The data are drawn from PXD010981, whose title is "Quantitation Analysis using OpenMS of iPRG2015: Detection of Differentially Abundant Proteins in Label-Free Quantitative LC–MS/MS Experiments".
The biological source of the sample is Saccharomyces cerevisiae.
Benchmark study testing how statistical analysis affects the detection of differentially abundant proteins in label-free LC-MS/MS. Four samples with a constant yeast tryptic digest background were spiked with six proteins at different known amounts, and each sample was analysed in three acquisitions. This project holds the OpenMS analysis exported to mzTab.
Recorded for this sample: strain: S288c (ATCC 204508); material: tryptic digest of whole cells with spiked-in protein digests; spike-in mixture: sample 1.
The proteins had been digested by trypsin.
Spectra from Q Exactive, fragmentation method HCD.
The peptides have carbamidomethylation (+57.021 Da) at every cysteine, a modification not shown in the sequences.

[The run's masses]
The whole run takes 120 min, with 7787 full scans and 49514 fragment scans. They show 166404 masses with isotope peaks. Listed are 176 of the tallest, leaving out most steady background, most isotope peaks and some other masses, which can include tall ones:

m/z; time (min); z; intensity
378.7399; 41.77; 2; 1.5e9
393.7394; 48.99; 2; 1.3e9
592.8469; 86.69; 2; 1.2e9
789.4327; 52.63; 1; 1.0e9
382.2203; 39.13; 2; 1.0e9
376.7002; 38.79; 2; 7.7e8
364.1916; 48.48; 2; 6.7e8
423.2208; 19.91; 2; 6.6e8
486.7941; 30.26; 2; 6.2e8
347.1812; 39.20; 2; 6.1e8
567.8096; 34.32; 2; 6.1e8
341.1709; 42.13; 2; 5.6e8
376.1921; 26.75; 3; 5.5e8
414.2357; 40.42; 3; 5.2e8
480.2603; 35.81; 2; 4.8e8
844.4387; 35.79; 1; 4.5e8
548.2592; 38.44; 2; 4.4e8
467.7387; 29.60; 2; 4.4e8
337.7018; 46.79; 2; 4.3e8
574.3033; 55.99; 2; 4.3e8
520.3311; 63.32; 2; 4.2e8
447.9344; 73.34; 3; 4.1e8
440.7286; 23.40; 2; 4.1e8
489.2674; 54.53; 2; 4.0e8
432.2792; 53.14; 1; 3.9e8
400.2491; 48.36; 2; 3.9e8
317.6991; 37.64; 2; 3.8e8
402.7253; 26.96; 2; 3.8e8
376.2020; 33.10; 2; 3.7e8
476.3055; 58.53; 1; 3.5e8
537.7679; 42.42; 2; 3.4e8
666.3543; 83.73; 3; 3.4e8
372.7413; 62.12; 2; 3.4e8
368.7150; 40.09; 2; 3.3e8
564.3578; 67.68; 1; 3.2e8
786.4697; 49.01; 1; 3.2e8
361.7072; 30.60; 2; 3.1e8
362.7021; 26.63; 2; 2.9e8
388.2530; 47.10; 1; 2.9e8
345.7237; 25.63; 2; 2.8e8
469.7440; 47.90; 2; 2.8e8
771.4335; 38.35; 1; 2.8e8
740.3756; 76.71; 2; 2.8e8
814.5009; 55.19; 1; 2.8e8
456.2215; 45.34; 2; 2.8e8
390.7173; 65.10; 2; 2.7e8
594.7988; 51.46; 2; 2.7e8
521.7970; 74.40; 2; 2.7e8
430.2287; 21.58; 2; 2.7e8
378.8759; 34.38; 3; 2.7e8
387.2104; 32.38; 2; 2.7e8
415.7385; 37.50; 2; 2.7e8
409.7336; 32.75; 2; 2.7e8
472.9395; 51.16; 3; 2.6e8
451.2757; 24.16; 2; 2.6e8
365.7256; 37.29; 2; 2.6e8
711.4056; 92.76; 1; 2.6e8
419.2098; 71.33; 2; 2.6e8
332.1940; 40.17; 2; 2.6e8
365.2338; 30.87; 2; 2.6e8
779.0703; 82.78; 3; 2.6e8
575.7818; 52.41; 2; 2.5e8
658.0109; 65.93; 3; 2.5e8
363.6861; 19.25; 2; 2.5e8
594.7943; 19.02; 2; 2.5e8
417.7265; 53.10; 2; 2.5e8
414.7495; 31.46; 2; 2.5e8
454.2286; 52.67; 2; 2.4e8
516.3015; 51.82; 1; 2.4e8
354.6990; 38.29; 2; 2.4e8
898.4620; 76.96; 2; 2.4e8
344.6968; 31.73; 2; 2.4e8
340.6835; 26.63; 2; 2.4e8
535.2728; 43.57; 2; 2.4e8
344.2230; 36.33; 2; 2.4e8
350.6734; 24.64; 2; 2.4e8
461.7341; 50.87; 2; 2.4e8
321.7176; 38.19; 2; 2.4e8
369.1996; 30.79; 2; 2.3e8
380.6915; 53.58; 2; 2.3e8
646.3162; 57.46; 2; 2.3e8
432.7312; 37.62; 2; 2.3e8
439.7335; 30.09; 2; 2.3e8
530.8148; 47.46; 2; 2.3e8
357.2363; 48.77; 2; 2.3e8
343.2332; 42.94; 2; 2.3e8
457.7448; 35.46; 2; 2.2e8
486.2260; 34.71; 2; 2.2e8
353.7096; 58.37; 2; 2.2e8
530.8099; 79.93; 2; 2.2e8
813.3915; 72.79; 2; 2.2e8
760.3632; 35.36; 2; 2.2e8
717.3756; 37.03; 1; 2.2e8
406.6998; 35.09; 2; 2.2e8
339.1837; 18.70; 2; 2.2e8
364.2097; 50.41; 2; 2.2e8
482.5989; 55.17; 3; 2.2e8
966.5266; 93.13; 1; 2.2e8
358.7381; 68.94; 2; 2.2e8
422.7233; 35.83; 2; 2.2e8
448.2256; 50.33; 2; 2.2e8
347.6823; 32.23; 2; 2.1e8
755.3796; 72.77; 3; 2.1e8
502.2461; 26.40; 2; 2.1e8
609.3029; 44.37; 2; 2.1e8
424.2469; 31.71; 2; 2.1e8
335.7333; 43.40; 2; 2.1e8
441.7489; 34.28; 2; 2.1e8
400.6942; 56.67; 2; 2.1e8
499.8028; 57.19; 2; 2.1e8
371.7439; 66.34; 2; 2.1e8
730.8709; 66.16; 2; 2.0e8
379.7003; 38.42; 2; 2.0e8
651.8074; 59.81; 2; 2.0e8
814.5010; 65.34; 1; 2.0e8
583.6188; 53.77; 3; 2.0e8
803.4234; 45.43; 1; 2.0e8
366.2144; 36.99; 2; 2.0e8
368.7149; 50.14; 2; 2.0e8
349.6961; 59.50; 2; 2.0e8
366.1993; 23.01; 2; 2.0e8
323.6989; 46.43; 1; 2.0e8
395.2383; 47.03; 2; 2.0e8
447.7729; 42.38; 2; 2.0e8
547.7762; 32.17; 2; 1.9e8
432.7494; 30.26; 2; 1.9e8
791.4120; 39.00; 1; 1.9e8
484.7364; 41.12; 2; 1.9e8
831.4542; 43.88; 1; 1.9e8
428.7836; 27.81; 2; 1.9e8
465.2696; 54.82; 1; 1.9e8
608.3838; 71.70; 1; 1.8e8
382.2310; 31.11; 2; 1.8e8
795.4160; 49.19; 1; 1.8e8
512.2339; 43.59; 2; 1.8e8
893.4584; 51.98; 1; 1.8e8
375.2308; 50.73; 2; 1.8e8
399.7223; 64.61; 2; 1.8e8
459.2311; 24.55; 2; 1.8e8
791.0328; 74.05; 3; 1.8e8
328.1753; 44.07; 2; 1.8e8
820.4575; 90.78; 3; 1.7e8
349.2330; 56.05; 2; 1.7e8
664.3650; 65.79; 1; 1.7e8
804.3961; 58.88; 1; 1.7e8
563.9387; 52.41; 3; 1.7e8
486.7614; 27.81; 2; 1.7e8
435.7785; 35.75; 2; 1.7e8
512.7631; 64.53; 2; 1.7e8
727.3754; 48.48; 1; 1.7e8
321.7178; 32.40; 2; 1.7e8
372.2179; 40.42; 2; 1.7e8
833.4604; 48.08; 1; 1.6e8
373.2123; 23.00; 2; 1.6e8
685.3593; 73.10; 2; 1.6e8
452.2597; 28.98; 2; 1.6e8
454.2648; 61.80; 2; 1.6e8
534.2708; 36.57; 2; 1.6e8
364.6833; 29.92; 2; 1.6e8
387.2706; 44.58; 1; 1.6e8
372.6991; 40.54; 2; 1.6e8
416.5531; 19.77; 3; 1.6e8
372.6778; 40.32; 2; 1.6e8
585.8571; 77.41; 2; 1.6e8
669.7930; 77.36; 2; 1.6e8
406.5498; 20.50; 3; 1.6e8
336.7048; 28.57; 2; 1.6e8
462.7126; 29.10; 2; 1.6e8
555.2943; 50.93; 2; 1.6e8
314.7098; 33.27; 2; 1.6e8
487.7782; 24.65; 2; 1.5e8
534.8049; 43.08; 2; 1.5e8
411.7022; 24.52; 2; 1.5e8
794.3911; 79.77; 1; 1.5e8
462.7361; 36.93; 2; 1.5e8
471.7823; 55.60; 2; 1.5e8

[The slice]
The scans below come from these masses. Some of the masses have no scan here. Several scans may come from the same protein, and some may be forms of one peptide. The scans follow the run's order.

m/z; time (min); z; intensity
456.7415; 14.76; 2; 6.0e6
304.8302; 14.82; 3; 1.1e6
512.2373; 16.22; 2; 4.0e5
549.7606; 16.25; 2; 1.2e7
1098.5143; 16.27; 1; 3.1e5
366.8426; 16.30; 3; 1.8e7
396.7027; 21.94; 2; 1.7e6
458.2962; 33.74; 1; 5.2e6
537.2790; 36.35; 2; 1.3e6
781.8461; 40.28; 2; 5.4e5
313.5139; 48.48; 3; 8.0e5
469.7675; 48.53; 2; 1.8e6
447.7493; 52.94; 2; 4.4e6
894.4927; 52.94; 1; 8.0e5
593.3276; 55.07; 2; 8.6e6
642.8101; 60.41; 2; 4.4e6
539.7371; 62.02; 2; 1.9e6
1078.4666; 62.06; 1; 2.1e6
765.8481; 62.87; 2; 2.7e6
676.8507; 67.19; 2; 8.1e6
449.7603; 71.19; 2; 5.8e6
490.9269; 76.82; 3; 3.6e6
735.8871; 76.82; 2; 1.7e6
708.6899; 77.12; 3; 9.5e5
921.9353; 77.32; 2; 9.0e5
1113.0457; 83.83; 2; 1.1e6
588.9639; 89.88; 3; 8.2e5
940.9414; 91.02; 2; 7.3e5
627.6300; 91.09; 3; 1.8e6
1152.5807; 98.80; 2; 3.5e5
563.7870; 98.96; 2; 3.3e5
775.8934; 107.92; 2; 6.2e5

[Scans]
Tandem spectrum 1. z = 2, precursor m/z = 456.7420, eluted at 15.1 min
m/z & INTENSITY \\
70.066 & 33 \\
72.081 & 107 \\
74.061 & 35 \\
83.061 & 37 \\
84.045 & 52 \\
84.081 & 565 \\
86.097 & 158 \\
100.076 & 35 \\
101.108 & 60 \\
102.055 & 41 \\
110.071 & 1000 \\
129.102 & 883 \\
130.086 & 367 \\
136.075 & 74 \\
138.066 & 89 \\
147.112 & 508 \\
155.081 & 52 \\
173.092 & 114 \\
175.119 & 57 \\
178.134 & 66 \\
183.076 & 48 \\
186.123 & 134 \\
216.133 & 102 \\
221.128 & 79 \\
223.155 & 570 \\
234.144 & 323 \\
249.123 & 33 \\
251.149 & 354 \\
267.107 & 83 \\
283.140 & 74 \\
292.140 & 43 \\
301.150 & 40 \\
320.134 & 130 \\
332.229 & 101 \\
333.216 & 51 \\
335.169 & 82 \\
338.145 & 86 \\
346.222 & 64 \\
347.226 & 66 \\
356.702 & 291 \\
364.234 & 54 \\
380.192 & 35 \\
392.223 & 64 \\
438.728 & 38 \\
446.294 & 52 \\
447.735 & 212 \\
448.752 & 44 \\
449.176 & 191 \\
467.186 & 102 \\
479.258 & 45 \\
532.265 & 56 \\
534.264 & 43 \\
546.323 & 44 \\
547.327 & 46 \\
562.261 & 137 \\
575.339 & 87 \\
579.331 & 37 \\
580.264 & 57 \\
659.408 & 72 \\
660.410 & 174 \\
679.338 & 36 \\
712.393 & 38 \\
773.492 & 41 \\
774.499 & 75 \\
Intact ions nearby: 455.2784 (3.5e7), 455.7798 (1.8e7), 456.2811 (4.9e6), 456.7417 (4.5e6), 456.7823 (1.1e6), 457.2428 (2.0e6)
Assignments: 147.112 is y1+ +K | 234.144 is y2+ +S | 333.216 is y3+ +V | 446.294 is y4+ +I | 575.339 is y5+ +E | 712.393 is y6+ +H | 356.702 is y6++ | 392.223 is y7++ +A | 338.145 is b3+ +EAH | 467.186 is b4+ +E | 580.264 is b5+ +I | 679.338 is b6+ +V | 129.102 is y1-H2O+ | 130.086 is y1-NH3+ | 216.133 is y2-H2O+ | 183.076 is b2-H2O+ | 320.134 is b3-H2O+ | 449.176 is b4-H2O+ | 562.261 is b5-H2O+ | 102.055 is a1+ | 173.092 is a2+ | 447.735 is prec-H2O++ | 267.107 is internal-HE | 380.192 is internal-HEI | 479.258 is internal-HEIV | 72.081 is immonium V | 84.045 is immonium E-H2O | 84.081 is immonium K-NH3 | 86.097 is immonium L/I | 101.108 is immonium K | 110.071 is immonium H
First choice: EAHEIVSK
Certainty: confident, 99%
Other contenders: -
Apparently also in the isolation window: HIIVDGKK (2+, m/z 455.28): 251.149 is b2+ | 332.229 is y3+ | 364.234 is b3+ | 546.323 is y5+ | 659.408 is y6+

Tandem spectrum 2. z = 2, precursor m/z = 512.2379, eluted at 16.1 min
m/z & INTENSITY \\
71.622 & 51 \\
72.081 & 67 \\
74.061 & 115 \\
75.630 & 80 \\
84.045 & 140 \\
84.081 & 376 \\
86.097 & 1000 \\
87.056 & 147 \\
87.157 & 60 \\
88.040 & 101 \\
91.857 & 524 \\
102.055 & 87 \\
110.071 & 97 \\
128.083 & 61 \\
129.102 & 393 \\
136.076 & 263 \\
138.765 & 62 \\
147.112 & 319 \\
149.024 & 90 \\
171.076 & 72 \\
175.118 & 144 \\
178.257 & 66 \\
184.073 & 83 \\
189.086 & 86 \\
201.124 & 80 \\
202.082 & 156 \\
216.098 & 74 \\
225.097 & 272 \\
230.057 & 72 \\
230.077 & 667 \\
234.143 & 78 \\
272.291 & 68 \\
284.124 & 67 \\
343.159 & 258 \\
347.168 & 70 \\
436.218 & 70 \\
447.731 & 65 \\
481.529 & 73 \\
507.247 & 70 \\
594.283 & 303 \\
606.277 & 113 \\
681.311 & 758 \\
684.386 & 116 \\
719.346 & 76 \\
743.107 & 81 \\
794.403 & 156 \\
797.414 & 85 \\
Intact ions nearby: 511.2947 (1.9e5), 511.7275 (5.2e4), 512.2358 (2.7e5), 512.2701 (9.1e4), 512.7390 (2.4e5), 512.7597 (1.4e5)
Assignments: 175.118 is y1+ +R | 436.218 is y4+ +SSS | 507.247 is y5+ +A | 594.283 is y6+ +S | 681.311 is y7+ +S | 794.403 is y8+ +I | 230.077 is b2+ +ND | 343.159 is b3+ +I | 87.056 is a1+ | 202.082 is a2+ | 201.124 is internal-IS | 86.097 is immonium L/I | 88.040 is immonium D
First choice: NDISSASSSR
Certainty: confident, 99%
Other contenders: -

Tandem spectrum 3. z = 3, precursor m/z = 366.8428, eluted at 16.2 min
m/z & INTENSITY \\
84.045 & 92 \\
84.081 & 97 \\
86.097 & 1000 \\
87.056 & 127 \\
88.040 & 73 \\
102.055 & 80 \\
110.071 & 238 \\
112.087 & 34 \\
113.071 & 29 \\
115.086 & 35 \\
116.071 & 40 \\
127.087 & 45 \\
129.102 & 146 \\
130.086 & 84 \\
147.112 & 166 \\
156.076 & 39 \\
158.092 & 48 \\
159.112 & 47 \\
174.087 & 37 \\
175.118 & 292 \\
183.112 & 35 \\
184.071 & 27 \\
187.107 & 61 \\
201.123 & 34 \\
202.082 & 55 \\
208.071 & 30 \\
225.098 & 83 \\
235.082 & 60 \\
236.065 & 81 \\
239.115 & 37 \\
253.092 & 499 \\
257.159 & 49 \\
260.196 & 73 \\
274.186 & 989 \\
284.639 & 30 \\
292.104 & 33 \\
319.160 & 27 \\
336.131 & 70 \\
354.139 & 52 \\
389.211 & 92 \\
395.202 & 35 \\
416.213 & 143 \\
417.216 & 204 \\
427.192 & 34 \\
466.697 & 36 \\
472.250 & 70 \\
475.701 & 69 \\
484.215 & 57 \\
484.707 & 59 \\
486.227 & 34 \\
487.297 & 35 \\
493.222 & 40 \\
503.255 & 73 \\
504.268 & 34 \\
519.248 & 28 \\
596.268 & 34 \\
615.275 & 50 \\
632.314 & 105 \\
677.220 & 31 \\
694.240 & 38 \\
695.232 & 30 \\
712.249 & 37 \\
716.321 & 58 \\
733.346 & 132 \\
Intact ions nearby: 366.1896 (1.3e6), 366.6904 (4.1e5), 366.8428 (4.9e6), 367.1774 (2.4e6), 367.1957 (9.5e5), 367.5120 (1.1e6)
Assignments: 175.118 is y1+ +R | 274.186 is y2+ +V | 389.211 is y3+ +D | 503.255 is y4+ +N | 733.346 is y6+ +TE | 493.222 is y8++ +DH | 596.268 is b5+ | 158.092 is y1-NH3+ | 257.159 is y2-NH3+ | 486.227 is y4-NH3+ | 615.275 is y5-NH3+ | 716.321 is y6-NH3+ | 427.192 is y7-NH3++ | 484.215 is y8-H2O++ | 484.707 is y8-NH3++ | 201.123 is a2+ | 225.098 is internal-DH-CO | 239.115 is internal-HT | 253.092 is internal-DH | 336.131 is internal-DHT-H2O | 354.139 is internal-DHT | 84.045 is immonium E-H2O | 86.097 is immonium L/I | 87.056 is immonium N | 88.040 is immonium D | 102.055 is immonium E | 110.071 is immonium H | 112.087 is immonium R-NH3
First choice: LDHTENDVR
Certainty: confident, 99%
Other contenders: -

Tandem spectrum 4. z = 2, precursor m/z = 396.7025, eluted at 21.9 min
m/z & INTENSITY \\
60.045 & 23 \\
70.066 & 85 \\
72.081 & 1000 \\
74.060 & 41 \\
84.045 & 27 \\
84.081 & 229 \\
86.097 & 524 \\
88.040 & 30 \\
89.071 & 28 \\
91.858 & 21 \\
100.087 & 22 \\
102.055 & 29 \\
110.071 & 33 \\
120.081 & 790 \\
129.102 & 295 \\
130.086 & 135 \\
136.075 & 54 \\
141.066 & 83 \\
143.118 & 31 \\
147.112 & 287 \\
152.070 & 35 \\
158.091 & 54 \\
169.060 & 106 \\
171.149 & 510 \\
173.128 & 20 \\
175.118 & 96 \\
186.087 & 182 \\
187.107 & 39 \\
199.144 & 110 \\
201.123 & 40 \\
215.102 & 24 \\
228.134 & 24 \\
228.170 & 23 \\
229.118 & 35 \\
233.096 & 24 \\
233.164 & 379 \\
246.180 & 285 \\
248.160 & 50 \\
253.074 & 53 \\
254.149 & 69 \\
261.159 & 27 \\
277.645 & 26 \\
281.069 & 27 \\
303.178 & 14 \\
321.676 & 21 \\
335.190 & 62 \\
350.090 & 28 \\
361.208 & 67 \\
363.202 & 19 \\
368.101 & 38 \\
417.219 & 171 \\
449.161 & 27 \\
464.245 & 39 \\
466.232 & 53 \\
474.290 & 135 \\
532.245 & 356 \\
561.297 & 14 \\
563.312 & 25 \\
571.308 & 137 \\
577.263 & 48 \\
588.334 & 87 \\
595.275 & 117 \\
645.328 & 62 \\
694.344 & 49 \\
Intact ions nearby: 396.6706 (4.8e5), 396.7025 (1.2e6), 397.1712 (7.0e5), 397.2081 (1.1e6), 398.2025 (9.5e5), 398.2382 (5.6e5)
Assignments: none
First choice: no peptide assigned

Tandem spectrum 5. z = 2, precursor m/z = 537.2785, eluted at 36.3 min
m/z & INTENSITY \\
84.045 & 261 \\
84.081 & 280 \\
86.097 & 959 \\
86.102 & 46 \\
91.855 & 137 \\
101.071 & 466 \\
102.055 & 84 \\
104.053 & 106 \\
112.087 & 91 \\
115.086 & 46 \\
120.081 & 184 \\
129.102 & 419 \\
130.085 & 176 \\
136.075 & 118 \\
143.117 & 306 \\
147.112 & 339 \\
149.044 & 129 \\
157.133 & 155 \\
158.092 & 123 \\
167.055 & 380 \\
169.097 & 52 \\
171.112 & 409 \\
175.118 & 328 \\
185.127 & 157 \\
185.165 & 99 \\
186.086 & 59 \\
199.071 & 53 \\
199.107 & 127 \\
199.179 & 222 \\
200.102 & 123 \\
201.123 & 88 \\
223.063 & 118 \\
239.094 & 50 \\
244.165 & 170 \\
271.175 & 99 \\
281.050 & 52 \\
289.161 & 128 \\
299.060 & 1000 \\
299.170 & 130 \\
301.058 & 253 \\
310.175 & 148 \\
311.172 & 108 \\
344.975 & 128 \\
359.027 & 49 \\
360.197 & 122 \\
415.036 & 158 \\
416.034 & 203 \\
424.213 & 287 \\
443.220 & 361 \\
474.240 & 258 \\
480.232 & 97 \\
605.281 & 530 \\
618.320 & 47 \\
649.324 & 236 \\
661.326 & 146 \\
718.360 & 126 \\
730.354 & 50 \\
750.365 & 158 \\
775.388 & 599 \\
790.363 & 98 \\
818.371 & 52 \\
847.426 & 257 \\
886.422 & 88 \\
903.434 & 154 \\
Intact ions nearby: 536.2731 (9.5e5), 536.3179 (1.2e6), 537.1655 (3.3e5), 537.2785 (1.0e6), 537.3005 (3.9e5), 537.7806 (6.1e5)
Assignments: 175.118 is y1+ +R | 289.161 is y3+ +GG | 360.197 is y4+ +A | 474.240 is y5+ +N | 605.281 is y6+ +M | 718.360 is y7+ +I | 775.388 is y8+ +G | 171.112 is b2+ +VA | 299.170 is b3+ +Q | 158.092 is y1-NH3+ | 886.422 is y9-NH3+ | 143.117 is a2+ | 271.175 is a3+ | 186.086 is internal-AGG | 84.045 is immonium Q-NH3 | 86.097 is immonium L/I | 101.071 is immonium Q | 104.053 is immonium M | 112.087 is immonium R-NH3
First choice: VAQGIMNAGGR
Certainty: confident, 99%
Other contenders: -

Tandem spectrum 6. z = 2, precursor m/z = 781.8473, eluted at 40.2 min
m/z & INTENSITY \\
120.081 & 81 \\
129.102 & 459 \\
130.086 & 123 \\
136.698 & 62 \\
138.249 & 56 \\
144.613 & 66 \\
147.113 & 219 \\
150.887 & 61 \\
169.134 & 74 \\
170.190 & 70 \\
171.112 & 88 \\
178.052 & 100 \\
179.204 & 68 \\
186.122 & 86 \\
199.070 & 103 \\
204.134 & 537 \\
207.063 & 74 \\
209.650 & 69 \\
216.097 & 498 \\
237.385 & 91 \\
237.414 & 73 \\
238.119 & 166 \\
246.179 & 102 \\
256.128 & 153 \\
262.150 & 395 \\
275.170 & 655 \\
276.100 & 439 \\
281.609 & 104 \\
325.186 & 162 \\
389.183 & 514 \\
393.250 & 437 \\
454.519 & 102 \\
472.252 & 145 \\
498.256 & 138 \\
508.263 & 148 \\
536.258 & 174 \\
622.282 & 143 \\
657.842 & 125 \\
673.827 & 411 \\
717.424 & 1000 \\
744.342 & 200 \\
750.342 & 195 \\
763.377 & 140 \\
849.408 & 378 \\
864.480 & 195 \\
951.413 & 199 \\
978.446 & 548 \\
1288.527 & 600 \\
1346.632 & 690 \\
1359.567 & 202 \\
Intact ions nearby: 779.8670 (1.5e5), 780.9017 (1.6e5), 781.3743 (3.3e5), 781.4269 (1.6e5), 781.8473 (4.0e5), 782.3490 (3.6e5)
Assignments: 147.113 is y1+ +K | 204.134 is y2+ +G | 275.170 is y3+ +A | 1288.527 is b11+ | 1359.567 is b12+ +A | 129.102 is y1-H2O+ | 130.086 is y1-NH3+ | 186.122 is y2-H2O+
First choice: DNSDVERVEEDAGK
Certainty: tentative, 60%
Other contenders: -

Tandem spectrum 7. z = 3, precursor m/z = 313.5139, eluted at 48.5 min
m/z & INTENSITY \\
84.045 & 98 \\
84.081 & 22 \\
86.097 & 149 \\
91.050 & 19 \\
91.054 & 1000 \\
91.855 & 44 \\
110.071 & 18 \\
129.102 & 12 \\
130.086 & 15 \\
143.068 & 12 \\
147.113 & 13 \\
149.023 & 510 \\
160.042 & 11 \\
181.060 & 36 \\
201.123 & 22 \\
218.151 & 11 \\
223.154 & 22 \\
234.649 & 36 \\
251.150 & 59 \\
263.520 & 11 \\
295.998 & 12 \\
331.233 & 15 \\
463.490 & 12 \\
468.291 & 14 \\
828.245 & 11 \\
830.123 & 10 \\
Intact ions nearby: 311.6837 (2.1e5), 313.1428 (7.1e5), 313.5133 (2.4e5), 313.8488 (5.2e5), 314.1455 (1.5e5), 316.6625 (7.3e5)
Assignments: 147.113 is y1+ +K | 218.151 is y2+ +A | 331.233 is y3+ +I | 468.291 is y4+ +H | 234.649 is y4++ | 129.102 is y1-H2O+ | 130.086 is y1-NH3+ | 201.123 is y2-NH3+ | 84.045 is immonium E-H2O | 84.081 is immonium K-NH3 | 86.097 is immonium L/I | 110.071 is immonium H
First choice: EDLIHIAK
Certainty: fairly confident, 90%
Other contenders: -

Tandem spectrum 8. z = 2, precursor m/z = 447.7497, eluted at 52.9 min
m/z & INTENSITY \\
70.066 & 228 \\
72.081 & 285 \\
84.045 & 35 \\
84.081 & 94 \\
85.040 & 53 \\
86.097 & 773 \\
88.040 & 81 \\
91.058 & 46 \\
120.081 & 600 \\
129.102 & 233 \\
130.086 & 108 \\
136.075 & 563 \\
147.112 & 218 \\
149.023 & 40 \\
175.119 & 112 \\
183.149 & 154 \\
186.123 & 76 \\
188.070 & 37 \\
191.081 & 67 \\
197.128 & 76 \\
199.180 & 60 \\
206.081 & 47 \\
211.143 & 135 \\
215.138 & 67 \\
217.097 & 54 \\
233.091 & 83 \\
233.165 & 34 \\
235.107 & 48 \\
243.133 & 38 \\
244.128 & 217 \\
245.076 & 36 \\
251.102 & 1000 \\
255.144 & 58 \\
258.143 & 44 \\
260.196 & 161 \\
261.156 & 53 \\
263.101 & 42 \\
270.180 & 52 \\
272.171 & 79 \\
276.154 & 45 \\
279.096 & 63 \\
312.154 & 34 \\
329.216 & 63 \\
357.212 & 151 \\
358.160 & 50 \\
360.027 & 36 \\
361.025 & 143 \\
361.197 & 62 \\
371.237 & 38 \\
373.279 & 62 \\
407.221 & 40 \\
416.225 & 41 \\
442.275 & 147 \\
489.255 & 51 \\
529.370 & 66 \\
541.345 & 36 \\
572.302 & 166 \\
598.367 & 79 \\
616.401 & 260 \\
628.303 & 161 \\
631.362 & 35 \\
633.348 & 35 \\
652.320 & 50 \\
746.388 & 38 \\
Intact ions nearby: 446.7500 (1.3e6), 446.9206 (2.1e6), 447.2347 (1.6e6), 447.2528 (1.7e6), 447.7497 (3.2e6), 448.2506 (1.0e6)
Assignments: 147.112 is y1+ +K | 260.196 is y2+ +I | 373.279 is y3+ +I | 529.370 is y5+ +GV | 616.401 is y6+ +S | 279.096 is b2+ +DY | 129.102 is y1-H2O+ | 130.086 is y1-NH3+ | 88.040 is a1+ | 251.102 is a2+ | 244.128 is internal-SGV | 270.180 is internal-GVI | 357.212 is internal-SGVI | 72.081 is immonium V | 84.081 is immonium K-NH3 | 86.097 is immonium L/I | 136.075 is immonium Y
First choice: DYSGVIIK
Certainty: confident, 98%
Other contenders: -

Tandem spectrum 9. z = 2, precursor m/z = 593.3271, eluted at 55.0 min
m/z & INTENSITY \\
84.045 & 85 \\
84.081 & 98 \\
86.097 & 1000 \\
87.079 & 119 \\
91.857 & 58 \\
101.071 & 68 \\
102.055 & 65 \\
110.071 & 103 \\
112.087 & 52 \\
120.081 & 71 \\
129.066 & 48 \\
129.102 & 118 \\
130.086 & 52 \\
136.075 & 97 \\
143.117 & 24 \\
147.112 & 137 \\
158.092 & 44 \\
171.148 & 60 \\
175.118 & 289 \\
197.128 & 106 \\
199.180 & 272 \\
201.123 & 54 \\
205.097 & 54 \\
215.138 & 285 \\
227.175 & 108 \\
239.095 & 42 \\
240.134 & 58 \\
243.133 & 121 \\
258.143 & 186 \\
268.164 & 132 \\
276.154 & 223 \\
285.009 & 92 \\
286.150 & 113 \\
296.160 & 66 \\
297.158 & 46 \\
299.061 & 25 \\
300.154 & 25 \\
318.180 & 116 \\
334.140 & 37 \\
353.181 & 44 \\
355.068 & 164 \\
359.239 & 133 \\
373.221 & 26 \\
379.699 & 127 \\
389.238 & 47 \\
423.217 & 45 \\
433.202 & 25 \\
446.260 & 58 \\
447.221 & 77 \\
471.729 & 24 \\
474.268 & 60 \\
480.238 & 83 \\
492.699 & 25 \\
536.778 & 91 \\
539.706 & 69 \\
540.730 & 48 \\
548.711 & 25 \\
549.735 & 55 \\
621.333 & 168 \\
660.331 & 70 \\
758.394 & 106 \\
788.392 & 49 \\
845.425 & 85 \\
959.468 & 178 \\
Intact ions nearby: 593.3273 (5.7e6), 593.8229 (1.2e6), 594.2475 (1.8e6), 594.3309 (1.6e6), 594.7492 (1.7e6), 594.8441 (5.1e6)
Assignments: none
First choice: none found

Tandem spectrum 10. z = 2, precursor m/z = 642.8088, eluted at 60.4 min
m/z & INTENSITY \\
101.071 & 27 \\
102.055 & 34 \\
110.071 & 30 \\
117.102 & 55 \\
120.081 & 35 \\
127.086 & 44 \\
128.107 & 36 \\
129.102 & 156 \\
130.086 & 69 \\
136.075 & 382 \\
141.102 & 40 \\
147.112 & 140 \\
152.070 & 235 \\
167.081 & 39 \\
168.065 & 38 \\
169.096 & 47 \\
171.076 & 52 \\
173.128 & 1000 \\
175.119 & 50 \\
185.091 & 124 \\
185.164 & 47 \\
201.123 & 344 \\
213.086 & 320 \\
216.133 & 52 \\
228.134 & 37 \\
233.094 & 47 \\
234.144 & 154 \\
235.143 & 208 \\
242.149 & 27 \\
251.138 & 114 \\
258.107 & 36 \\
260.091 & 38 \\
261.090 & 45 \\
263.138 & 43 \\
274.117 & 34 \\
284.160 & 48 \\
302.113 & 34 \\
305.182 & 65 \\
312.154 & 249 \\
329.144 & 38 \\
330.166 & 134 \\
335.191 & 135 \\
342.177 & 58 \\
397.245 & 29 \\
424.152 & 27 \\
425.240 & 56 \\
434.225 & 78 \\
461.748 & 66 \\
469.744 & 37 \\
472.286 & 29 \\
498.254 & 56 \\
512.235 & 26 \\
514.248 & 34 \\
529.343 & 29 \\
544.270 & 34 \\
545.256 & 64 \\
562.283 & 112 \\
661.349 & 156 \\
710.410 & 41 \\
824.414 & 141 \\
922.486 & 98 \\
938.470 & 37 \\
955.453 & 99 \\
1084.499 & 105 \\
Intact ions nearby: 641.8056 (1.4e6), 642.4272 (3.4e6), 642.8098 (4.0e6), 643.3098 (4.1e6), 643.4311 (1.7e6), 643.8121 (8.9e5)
Assignments: 147.112 is y1+ +K | 234.144 is y2+ +S | 305.182 is y3+ +A | 434.225 is y4+ +E | 562.283 is y5+ +Q | 661.349 is y6+ +V | 824.414 is y7+ +Y | 955.453 is y8+ +M | 1084.499 is y9+ +E | 201.123 is b2+ +SI | 330.166 is b3+ +E | 129.102 is y1-H2O+ | 130.086 is y1-NH3+ | 216.133 is y2-H2O+ | 544.270 is y5-H2O+ | 545.256 is y5-NH3+ | 312.154 is b3-H2O+ | 173.128 is a2+ | 228.134 is internal-VQ | 233.094 is internal-EM-CO | 235.143 is internal-YV-CO | 258.107 is internal-QE | 261.090 is internal-EM | 263.138 is internal-YV | 329.144 is internal-QEA | 424.152 is internal-EMY | 101.071 is immonium Q | 102.055 is immonium E | 136.075 is immonium Y
First choice: SIEMYVQEASK
Certainty: confident, 99%
Other contenders: -

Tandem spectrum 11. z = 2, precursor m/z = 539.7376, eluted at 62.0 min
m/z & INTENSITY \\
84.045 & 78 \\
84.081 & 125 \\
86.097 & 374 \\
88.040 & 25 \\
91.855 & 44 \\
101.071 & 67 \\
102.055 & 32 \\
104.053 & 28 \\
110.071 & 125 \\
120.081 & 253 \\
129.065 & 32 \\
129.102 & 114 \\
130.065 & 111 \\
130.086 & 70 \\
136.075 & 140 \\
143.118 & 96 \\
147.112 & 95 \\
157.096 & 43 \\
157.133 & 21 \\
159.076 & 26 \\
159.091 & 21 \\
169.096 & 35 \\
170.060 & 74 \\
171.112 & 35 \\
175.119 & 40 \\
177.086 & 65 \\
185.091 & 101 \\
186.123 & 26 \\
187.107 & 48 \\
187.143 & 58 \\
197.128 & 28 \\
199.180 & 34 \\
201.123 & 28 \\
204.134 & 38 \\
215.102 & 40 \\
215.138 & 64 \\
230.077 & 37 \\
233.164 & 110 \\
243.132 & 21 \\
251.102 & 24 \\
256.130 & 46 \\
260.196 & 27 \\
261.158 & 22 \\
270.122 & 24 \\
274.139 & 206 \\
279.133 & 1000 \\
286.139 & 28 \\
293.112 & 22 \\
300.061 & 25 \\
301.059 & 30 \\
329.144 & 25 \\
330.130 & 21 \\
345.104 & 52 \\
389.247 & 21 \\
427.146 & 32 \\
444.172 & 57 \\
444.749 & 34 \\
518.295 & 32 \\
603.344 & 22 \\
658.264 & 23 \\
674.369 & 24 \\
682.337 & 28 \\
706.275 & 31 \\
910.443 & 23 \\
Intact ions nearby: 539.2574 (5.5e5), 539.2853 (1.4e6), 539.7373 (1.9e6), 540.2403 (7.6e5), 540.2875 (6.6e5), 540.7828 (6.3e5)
Assignments: 177.086 is y2+ +SA | 274.139 is y3+ +P | 215.102 is b2+ +VD | 330.130 is b3+ +D | 444.172 is b4+ +N | 658.264 is b6+ +VD | 159.076 is y2-H2O+ | 256.130 is y3-H2O+ | 427.146 is b4-NH3+ | 187.107 is a2+ | 88.040 is immonium D | 120.081 is immonium F
First choice: VDDNVDFPSA
Certainty: confident, 99%
Other contenders: -

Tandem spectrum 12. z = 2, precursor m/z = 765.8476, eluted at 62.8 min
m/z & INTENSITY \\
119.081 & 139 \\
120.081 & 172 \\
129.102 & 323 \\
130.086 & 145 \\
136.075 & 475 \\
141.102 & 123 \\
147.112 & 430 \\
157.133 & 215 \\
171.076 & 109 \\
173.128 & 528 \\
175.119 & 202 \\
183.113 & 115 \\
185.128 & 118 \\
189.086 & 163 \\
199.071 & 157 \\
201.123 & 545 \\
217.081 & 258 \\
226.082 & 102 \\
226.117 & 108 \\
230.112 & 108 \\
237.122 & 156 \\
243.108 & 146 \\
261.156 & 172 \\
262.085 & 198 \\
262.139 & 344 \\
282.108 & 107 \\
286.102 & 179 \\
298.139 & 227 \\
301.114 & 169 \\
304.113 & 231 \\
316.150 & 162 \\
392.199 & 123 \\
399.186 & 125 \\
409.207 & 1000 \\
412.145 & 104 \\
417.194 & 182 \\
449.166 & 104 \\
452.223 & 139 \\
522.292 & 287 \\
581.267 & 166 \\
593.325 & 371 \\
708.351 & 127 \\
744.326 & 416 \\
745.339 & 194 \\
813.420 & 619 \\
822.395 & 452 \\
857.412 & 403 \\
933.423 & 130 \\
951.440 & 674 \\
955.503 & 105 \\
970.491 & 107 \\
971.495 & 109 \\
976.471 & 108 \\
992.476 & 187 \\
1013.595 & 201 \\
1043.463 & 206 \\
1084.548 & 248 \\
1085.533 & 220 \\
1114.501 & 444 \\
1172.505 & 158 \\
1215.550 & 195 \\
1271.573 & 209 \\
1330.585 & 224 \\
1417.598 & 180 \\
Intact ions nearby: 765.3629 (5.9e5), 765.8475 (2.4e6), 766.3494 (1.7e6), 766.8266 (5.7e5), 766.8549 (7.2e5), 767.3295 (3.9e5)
Assignments: 147.112 is y1+ +K | 262.139 is y2+ +D | 409.207 is y3+ +F | 522.292 is y4+ +I | 593.325 is y5+ +A | 708.351 is y6+ +D | 822.395 is y7+ +N | 951.440 is y8+ +E | 1114.501 is y9+ +Y | 1215.550 is y10+ +T | 1330.585 is y11+ +D | 1417.598 is y12+ +S | 201.123 is b2+ +LS | 316.150 is b3+ +D | 417.194 is b4+ +T | 129.102 is y1-H2O+ | 130.086 is y1-NH3+ | 933.423 is y8-H2O+ | 183.113 is b2-H2O+ | 298.139 is b3-H2O+ | 399.186 is b4-H2O+ | 173.128 is a2+ | 157.133 is internal-AI-CO | 185.128 is internal-AI | 286.102 is internal-SDT-H2O | 301.114 is internal-NDA | 304.113 is internal-SDT | 120.081 is immonium F | 136.075 is immonium Y
First choice: LSDTYENDAIFDK
Certainty: confident, 99%
Other contenders: -
Apparently also in the isolation window: DTTQNLLYENYR (2+, m/z 765.36): 175.119 is y1+ | 217.081 is b2+ | 452.223 is y3+ | 581.267 is y4+ | 744.326 is y5+ | 857.412 is y6+ | 970.491 is y7+

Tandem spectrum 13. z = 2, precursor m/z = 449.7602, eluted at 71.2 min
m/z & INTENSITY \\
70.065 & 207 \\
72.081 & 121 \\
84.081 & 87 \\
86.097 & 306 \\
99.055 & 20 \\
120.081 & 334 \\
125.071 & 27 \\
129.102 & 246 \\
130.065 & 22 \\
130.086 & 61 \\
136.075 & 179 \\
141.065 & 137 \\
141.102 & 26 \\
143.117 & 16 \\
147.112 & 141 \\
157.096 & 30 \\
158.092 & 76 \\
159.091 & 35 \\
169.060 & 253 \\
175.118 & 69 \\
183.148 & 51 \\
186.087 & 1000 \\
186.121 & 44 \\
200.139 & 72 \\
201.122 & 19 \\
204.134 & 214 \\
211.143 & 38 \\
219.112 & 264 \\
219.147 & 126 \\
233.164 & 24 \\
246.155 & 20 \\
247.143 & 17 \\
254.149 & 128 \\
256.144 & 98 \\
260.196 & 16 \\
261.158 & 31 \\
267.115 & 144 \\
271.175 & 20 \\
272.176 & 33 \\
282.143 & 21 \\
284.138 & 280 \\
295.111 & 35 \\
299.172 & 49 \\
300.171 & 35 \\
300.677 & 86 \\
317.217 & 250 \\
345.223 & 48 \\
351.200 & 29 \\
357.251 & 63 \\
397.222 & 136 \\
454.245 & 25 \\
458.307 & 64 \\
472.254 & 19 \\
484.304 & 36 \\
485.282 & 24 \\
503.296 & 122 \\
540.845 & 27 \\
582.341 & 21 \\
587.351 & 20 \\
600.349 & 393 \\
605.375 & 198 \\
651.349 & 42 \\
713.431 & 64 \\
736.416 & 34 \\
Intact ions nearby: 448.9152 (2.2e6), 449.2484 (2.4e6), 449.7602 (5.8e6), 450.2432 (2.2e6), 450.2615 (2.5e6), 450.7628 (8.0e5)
Assignments: 147.112 is y1+ +K | 204.134 is y2+ +G | 317.217 is y3+ +L | 503.296 is y4+ +W | 600.349 is y5+ +P | 300.677 is y5++ | 713.431 is y6+ +L | 186.087 is b2+ +AN | 299.172 is b3+ +L | 129.102 is y1-H2O+ | 130.086 is y1-NH3+ | 186.121 is y2-H2O+ | 485.282 is y4-H2O+ | 169.060 is b2-NH3+ | 282.143 is b3-NH3+ | 158.092 is a2+ | 271.175 is a3+ | 183.148 is internal-LP-CO | 211.143 is internal-LP | 256.144 is internal-PW-CO | 272.176 is internal-WL-CO | 284.138 is internal-PW | 300.171 is internal-WL | 397.222 is internal-LPW | 454.245 is internal-PWLG | 70.065 is immonium P | 84.081 is immonium K-NH3 | 86.097 is immonium L/I | 159.091 is immonium W
First choice: ANLPWLGK
Certainty: confident, 99%
Other contenders: -

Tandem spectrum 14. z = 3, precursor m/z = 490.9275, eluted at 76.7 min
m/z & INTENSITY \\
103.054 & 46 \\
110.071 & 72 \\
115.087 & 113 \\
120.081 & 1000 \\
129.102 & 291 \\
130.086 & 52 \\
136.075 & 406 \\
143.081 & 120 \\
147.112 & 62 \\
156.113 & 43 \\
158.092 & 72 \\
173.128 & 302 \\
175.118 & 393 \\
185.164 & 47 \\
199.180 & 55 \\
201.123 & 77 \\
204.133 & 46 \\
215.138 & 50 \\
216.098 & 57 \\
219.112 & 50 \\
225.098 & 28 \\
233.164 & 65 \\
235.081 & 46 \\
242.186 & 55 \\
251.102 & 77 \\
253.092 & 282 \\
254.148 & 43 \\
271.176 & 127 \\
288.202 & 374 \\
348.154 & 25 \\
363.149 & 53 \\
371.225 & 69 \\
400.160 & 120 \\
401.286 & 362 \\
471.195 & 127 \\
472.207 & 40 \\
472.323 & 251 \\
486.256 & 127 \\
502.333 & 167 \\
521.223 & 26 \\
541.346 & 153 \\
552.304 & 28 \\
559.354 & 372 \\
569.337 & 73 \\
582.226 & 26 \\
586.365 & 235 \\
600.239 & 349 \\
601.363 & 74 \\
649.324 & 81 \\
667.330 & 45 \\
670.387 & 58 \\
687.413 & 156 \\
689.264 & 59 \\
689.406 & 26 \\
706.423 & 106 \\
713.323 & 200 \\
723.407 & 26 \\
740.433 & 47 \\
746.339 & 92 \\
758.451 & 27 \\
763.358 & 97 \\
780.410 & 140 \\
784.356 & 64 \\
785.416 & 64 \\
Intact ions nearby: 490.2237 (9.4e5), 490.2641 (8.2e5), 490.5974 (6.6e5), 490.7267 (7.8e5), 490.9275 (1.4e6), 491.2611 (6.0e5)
Assignments: 175.118 is y1+ +R | 288.202 is y2+ +L | 401.286 is y3+ +I | 472.323 is y4+ +A | 586.365 is y5+ +N | 687.413 is y6+ +T | 758.451 is y7+ +A | 253.092 is b2+ +DH | 400.160 is b3+ +F | 471.195 is b4+ +A | 600.239 is b5+ +E | 713.323 is b6+ +L | 784.356 is b7+ +A | 158.092 is y1-NH3+ | 271.176 is y2-NH3+ | 569.337 is y5-NH3+ | 670.387 is y6-NH3+ | 740.433 is y7-H2O+ | 235.081 is b2-H2O+ | 582.226 is b5-H2O+ | 225.098 is a2+ | 216.098 is internal-TN | 219.112 is internal-FA | 348.154 is internal-FAE | 110.071 is immonium H | 120.081 is immonium F
First choice: DHFAELATNAILR
Certainty: confident, 99%
Other contenders: -

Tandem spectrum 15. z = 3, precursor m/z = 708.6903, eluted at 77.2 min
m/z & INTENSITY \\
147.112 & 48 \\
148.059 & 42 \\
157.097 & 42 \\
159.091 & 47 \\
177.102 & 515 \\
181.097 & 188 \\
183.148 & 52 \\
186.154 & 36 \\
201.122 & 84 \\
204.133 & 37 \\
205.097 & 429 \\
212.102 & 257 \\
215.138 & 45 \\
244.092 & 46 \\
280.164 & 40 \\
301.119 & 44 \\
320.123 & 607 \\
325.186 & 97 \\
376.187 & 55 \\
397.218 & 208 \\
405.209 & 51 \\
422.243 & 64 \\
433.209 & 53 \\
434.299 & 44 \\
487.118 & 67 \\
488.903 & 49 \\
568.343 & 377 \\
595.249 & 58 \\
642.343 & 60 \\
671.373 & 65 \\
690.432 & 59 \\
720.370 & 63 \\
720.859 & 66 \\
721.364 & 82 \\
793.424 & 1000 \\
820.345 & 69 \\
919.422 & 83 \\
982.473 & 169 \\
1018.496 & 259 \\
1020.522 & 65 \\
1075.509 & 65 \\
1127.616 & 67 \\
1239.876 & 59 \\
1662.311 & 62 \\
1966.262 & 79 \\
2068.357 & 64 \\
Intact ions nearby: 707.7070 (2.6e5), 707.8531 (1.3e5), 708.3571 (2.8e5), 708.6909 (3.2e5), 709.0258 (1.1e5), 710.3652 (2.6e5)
Assignments: none
First choice: none found

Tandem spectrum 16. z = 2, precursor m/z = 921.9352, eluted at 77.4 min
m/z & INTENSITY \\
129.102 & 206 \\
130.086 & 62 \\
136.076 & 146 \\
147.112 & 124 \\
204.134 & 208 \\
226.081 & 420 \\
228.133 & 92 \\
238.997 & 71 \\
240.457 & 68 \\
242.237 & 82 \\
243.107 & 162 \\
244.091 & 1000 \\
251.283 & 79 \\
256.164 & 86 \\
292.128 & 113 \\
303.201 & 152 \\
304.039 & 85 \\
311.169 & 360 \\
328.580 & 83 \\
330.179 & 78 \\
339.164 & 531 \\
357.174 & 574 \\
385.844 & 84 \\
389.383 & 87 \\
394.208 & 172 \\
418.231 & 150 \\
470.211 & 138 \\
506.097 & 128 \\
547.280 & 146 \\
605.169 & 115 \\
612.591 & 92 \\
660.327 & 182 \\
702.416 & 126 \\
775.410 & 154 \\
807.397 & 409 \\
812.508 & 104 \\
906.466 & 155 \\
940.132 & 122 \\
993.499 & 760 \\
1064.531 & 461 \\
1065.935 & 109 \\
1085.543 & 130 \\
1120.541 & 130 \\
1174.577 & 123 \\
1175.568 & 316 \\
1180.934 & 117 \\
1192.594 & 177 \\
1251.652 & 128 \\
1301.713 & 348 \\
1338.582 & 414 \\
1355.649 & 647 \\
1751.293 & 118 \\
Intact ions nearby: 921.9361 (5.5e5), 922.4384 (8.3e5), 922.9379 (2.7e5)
Assignments: 147.112 is y1+ +K | 204.134 is y2+ +G | 303.201 is y3+ +V | 418.231 is y4+ +D | 660.327 is y6+ +NQ | 807.397 is y7+ +F | 906.466 is y8+ +V | 993.499 is y9+ +S | 1064.531 is y10+ +A | 1192.594 is y11+ +Q | 1355.649 is y12+ +Y | 244.091 is b2+ +EN | 357.174 is b3+ +L | 129.102 is y1-H2O+ | 130.086 is y1-NH3+ | 1174.577 is y11-H2O+ | 1175.568 is y11-NH3+ | 226.081 is b2-H2O+ | 339.164 is b3-H2O+ | 470.211 is b4-H2O+ | 228.133 is internal-NL | 243.107 is internal-NQ | 292.128 is internal-YQ | 136.076 is immonium Y
First choice: ENLMYQASVFNQDVGK
Certainty: confident, 99%
Other contenders: -

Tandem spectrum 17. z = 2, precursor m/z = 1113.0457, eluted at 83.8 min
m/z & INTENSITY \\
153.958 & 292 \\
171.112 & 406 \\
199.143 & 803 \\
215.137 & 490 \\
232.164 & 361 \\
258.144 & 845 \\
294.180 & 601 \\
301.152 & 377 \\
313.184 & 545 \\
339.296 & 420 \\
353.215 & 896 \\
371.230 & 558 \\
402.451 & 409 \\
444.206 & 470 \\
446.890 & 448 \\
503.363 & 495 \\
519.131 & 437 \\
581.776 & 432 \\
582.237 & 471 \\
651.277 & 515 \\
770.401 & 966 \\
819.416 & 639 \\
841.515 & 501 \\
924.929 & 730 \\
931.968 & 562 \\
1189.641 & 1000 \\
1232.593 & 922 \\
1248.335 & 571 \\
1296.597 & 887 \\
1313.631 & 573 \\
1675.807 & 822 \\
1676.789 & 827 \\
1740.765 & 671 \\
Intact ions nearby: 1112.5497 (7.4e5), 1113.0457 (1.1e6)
Assignments: none
First choice: unknown

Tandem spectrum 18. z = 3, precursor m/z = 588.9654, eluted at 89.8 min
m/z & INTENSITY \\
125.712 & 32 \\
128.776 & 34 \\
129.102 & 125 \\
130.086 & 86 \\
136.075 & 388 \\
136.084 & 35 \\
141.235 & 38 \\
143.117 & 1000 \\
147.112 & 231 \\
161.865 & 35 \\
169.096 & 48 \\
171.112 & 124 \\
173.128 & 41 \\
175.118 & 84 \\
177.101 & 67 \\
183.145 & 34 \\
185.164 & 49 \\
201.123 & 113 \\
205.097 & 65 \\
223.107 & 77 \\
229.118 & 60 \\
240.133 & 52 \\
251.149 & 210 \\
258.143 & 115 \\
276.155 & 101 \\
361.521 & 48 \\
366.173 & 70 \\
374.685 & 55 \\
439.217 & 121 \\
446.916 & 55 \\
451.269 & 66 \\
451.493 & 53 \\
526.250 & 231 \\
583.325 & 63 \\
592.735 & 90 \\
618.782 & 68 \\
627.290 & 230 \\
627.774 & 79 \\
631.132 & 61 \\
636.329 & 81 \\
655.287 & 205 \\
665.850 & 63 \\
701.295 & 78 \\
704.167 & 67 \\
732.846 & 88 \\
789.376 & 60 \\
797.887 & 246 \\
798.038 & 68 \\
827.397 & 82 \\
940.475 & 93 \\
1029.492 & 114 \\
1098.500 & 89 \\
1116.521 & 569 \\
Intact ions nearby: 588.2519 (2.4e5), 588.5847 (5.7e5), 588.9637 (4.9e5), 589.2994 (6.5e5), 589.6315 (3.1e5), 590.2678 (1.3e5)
Assignments: 147.112 is y1+ +K | 276.155 is y2+ +E | 439.217 is y3+ +Y | 526.250 is y4+ +S | 655.287 is y5+ +E | 1029.492 is y8+ +FNL | 1116.521 is y9+ +S | 627.290 is y10++ +H | 797.887 is y13++ +IDL | 171.112 is b2+ +GL | 129.102 is y1-H2O+ | 130.086 is y1-NH3+ | 258.143 is y2-H2O+ | 1098.500 is y9-H2O+ | 618.782 is y10-NH3++ | 789.376 is y13-NH3++ | 143.117 is a2+ | 201.123 is internal-ID-CO | 229.118 is internal-ID | 251.149 is internal-LH | 366.173 is internal-DLH | 136.075 is immonium Y
First choice: GLIDLHSFNLESYEK
Certainty: confident, 99%
Other contenders: -

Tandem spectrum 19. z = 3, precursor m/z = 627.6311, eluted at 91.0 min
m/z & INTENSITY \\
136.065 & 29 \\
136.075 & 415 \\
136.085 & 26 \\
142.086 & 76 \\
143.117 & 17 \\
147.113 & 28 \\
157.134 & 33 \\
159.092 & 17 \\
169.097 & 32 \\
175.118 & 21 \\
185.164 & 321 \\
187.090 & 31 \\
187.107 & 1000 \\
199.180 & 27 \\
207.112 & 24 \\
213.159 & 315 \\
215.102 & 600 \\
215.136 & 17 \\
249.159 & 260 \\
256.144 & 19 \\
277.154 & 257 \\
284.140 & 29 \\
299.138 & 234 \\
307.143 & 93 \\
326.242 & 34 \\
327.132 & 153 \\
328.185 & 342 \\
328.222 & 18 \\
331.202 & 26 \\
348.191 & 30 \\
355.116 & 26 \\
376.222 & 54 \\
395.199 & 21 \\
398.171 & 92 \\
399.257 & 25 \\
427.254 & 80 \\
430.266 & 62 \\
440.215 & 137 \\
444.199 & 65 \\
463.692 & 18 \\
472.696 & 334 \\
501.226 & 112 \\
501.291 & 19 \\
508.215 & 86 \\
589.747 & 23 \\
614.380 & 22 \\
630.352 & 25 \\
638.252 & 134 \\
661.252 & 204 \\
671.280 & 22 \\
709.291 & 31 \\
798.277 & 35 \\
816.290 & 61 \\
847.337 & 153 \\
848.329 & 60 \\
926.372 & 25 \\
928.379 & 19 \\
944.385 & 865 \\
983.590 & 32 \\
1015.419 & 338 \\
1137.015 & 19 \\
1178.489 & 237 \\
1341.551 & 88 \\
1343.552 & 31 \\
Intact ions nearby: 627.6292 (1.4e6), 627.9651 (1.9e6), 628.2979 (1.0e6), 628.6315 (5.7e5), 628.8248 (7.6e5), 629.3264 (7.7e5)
Assignments: 147.113 is y1+ +K | 307.143 is y2+ +C | 444.199 is y3+ +H | 501.226 is y4+ +G | 661.252 is y5+ +C | 847.337 is y6+ +W | 944.385 is y7+ +P | 472.696 is y7++ | 1015.419 is y8+ +A | 508.215 is y8++ | 1178.489 is y9+ +Y | 589.747 is y9++ | 1341.551 is y10+ +Y | 671.280 is y10++ | 215.102 is b2+ +DV | 328.185 is b3+ +L | 427.254 is b4+ +V | 187.107 is a2+ | 399.257 is a4+ | 169.097 is internal-AP | 185.164 is internal-VL-CO | 213.159 is internal-VL | 249.159 is internal-LY-CO | 256.144 is internal-PW-CO | 277.154 is internal-LY | 284.140 is internal-PW | 299.138 is internal-YY-CO | 326.242 is internal-LVL | 327.132 is internal-YY | 355.116 is internal-CGH | 376.222 is internal-VLY | 398.171 is internal-YYA | 440.215 is internal-LYY | 638.252 is internal-PWCGH | 798.277 is internal-PWCGHC | 136.075 is immonium Y | 159.092 is immonium W
First choice: DVLVLYYAPWCGHCK
Certainty: confident, 99%
Other contenders: -

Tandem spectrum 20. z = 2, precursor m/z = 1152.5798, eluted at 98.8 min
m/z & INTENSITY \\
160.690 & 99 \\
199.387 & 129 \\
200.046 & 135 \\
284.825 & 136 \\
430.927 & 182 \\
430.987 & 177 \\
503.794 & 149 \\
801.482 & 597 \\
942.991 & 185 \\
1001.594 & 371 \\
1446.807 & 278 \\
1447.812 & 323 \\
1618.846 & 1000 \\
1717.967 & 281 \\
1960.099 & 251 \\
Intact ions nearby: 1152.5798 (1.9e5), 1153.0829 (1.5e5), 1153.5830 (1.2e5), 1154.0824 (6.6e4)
Assignments: 801.482 is y7+ | 1001.594 is y9+ +TV | 1446.807 is y14+ | 1618.846 is y16+ +GD | 1447.812 is y14+ 13C
First choice: VQDDEVGDGTTSVTVLSAELLR
Certainty: tentative, 60%
Other contenders: -

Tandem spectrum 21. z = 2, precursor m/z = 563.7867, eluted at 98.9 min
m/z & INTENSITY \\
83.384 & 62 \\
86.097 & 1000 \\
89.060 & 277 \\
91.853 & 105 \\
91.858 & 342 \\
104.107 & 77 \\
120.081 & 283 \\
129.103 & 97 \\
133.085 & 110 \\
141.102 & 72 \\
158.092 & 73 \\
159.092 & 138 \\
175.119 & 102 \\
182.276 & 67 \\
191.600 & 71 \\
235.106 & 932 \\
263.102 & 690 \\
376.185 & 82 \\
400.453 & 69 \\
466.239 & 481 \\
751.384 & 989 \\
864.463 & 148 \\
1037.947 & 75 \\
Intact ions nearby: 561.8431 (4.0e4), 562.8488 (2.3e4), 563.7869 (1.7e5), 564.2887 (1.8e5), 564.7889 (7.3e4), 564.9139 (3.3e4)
Assignments: 175.119 is y1+ +R | 466.239 is y4+ +FSG | 751.384 is y6+ +WV | 864.463 is y7+ +I | 263.102 is b2+ +DF | 376.185 is b3+ +I | 158.092 is y1-NH3+ | 235.106 is a2+ | 86.097 is immonium L/I | 120.081 is immonium F | 159.092 is immonium W
First choice: DFIWVFSGR
Certainty: confident, 99%
Other contenders: -

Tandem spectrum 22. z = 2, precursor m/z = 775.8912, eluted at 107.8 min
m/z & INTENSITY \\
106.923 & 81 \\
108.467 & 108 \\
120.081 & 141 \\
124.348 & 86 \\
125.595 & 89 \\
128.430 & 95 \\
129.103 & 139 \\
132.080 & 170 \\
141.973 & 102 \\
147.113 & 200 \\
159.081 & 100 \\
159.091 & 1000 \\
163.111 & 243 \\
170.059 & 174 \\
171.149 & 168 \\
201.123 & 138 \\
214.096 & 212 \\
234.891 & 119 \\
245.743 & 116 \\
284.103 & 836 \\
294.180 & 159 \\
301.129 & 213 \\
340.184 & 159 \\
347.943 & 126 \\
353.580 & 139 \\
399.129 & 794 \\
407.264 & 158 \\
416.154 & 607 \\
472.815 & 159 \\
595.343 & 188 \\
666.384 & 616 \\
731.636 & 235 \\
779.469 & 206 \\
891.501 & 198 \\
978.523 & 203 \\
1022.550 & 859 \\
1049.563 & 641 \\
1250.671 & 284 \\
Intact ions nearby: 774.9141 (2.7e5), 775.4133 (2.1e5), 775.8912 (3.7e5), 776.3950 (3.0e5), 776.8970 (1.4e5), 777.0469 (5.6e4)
Assignments: 147.113 is y1+ +K | 294.180 is y2+ +F | 407.264 is y3+ +L | 595.343 is y5+ +TS | 666.384 is y6+ +A | 779.469 is y7+ +I | 1022.550 is y9+ +DQ | 1250.671 is y11+ +DI | 301.129 is b2+ +WN | 416.154 is b3+ +D | 129.103 is y1-H2O+ | 284.103 is b2-NH3+ | 399.129 is b3-NH3+ | 201.123 is internal-SL | 120.081 is immonium F | 159.091 is immonium W
First choice: WNDIDQIATSLFK
Certainty: confident, 99%
Other contenders: -

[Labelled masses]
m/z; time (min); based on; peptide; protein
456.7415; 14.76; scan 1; EAHEIVSK; VMA10
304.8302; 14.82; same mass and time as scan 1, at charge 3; EAHEIVSK; VMA10
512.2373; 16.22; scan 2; NDISSASSSR; CDC14
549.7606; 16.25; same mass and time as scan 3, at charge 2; LDHTENDVR; PDI1
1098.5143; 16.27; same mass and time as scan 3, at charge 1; LDHTENDVR; PDI1
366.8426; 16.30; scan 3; LDHTENDVR; PDI1
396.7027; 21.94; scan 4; unassigned; -
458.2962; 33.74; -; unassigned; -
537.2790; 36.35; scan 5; VAQGIMNAGGR; RPN2
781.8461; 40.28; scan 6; DNSDVERVEEDAGK (uncertain); TGL4, if the peptide is right
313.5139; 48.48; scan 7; EDLIHIAK; CCT2
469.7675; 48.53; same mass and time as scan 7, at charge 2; EDLIHIAK; CCT2
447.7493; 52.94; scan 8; DYSGVIIK; YIM1
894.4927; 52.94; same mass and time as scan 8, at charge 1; DYSGVIIK; YIM1
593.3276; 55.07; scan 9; unassigned; -
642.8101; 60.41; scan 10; SIEMYVQEASK; RPN2
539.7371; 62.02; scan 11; VDDNVDFPSA; RPN2
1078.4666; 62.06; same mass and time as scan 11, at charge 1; VDDNVDFPSA; RPN2
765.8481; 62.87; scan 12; LSDTYENDAIFDK; CDC55
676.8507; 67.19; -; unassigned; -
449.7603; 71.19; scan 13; ANLPWLGK; RPN2
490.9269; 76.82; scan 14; DHFAELATNAILR; CCT2
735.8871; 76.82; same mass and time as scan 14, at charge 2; DHFAELATNAILR; CCT2
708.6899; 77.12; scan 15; unassigned; -
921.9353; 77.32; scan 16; ENLMYQASVFNQDVGK; MAS2
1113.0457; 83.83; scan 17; unassigned; -
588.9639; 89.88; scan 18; GLIDLHSFNLESYEK; CDC14
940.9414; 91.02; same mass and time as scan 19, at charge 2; DVLVLYYAPWCGHCK; PDI1
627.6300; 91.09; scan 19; DVLVLYYAPWCGHCK; PDI1
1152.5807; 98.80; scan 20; VQDDEVGDGTTSVTVLSAELLR (uncertain); CCT2, if the peptide is right
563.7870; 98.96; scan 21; DFIWVFSGR; PRI1
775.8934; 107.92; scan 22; WNDIDQIATSLFK; PRI1

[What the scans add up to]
- Scans 2 and 18: 2 peptides of Tyrosine-protein phosphatase CDC14 (CDC14, Q00684). These scans cover residues 155-169 and 490-499 of its 551 residues.
- Scans 3 and 19: 2 peptides of Protein disulfide-isomerase (PDI1, P17967). These scans cover residues 396-410 and 435-443 of its 522 residues.
- Scans 5, 10, 11 and 13: 4 peptides of 26S proteasome regulatory subunit RPN2 (RPN2, P32565). These scans cover residues 105-115, 351-358, 701-711 and 936-945 of its 945 residues.
- Scans 7 and 14: 2 peptides of T-complex protein 1 subunit beta (CCT2, P39076). These scans cover residues 151-158 and 171-183 of its 527 residues. Scan 20 may belong here too.
- Scans 21 and 22: 2 peptides of DNA primase small subunit (PRI1, P10363). These scans cover residues 156-164 and 274-286 of its 409 residues.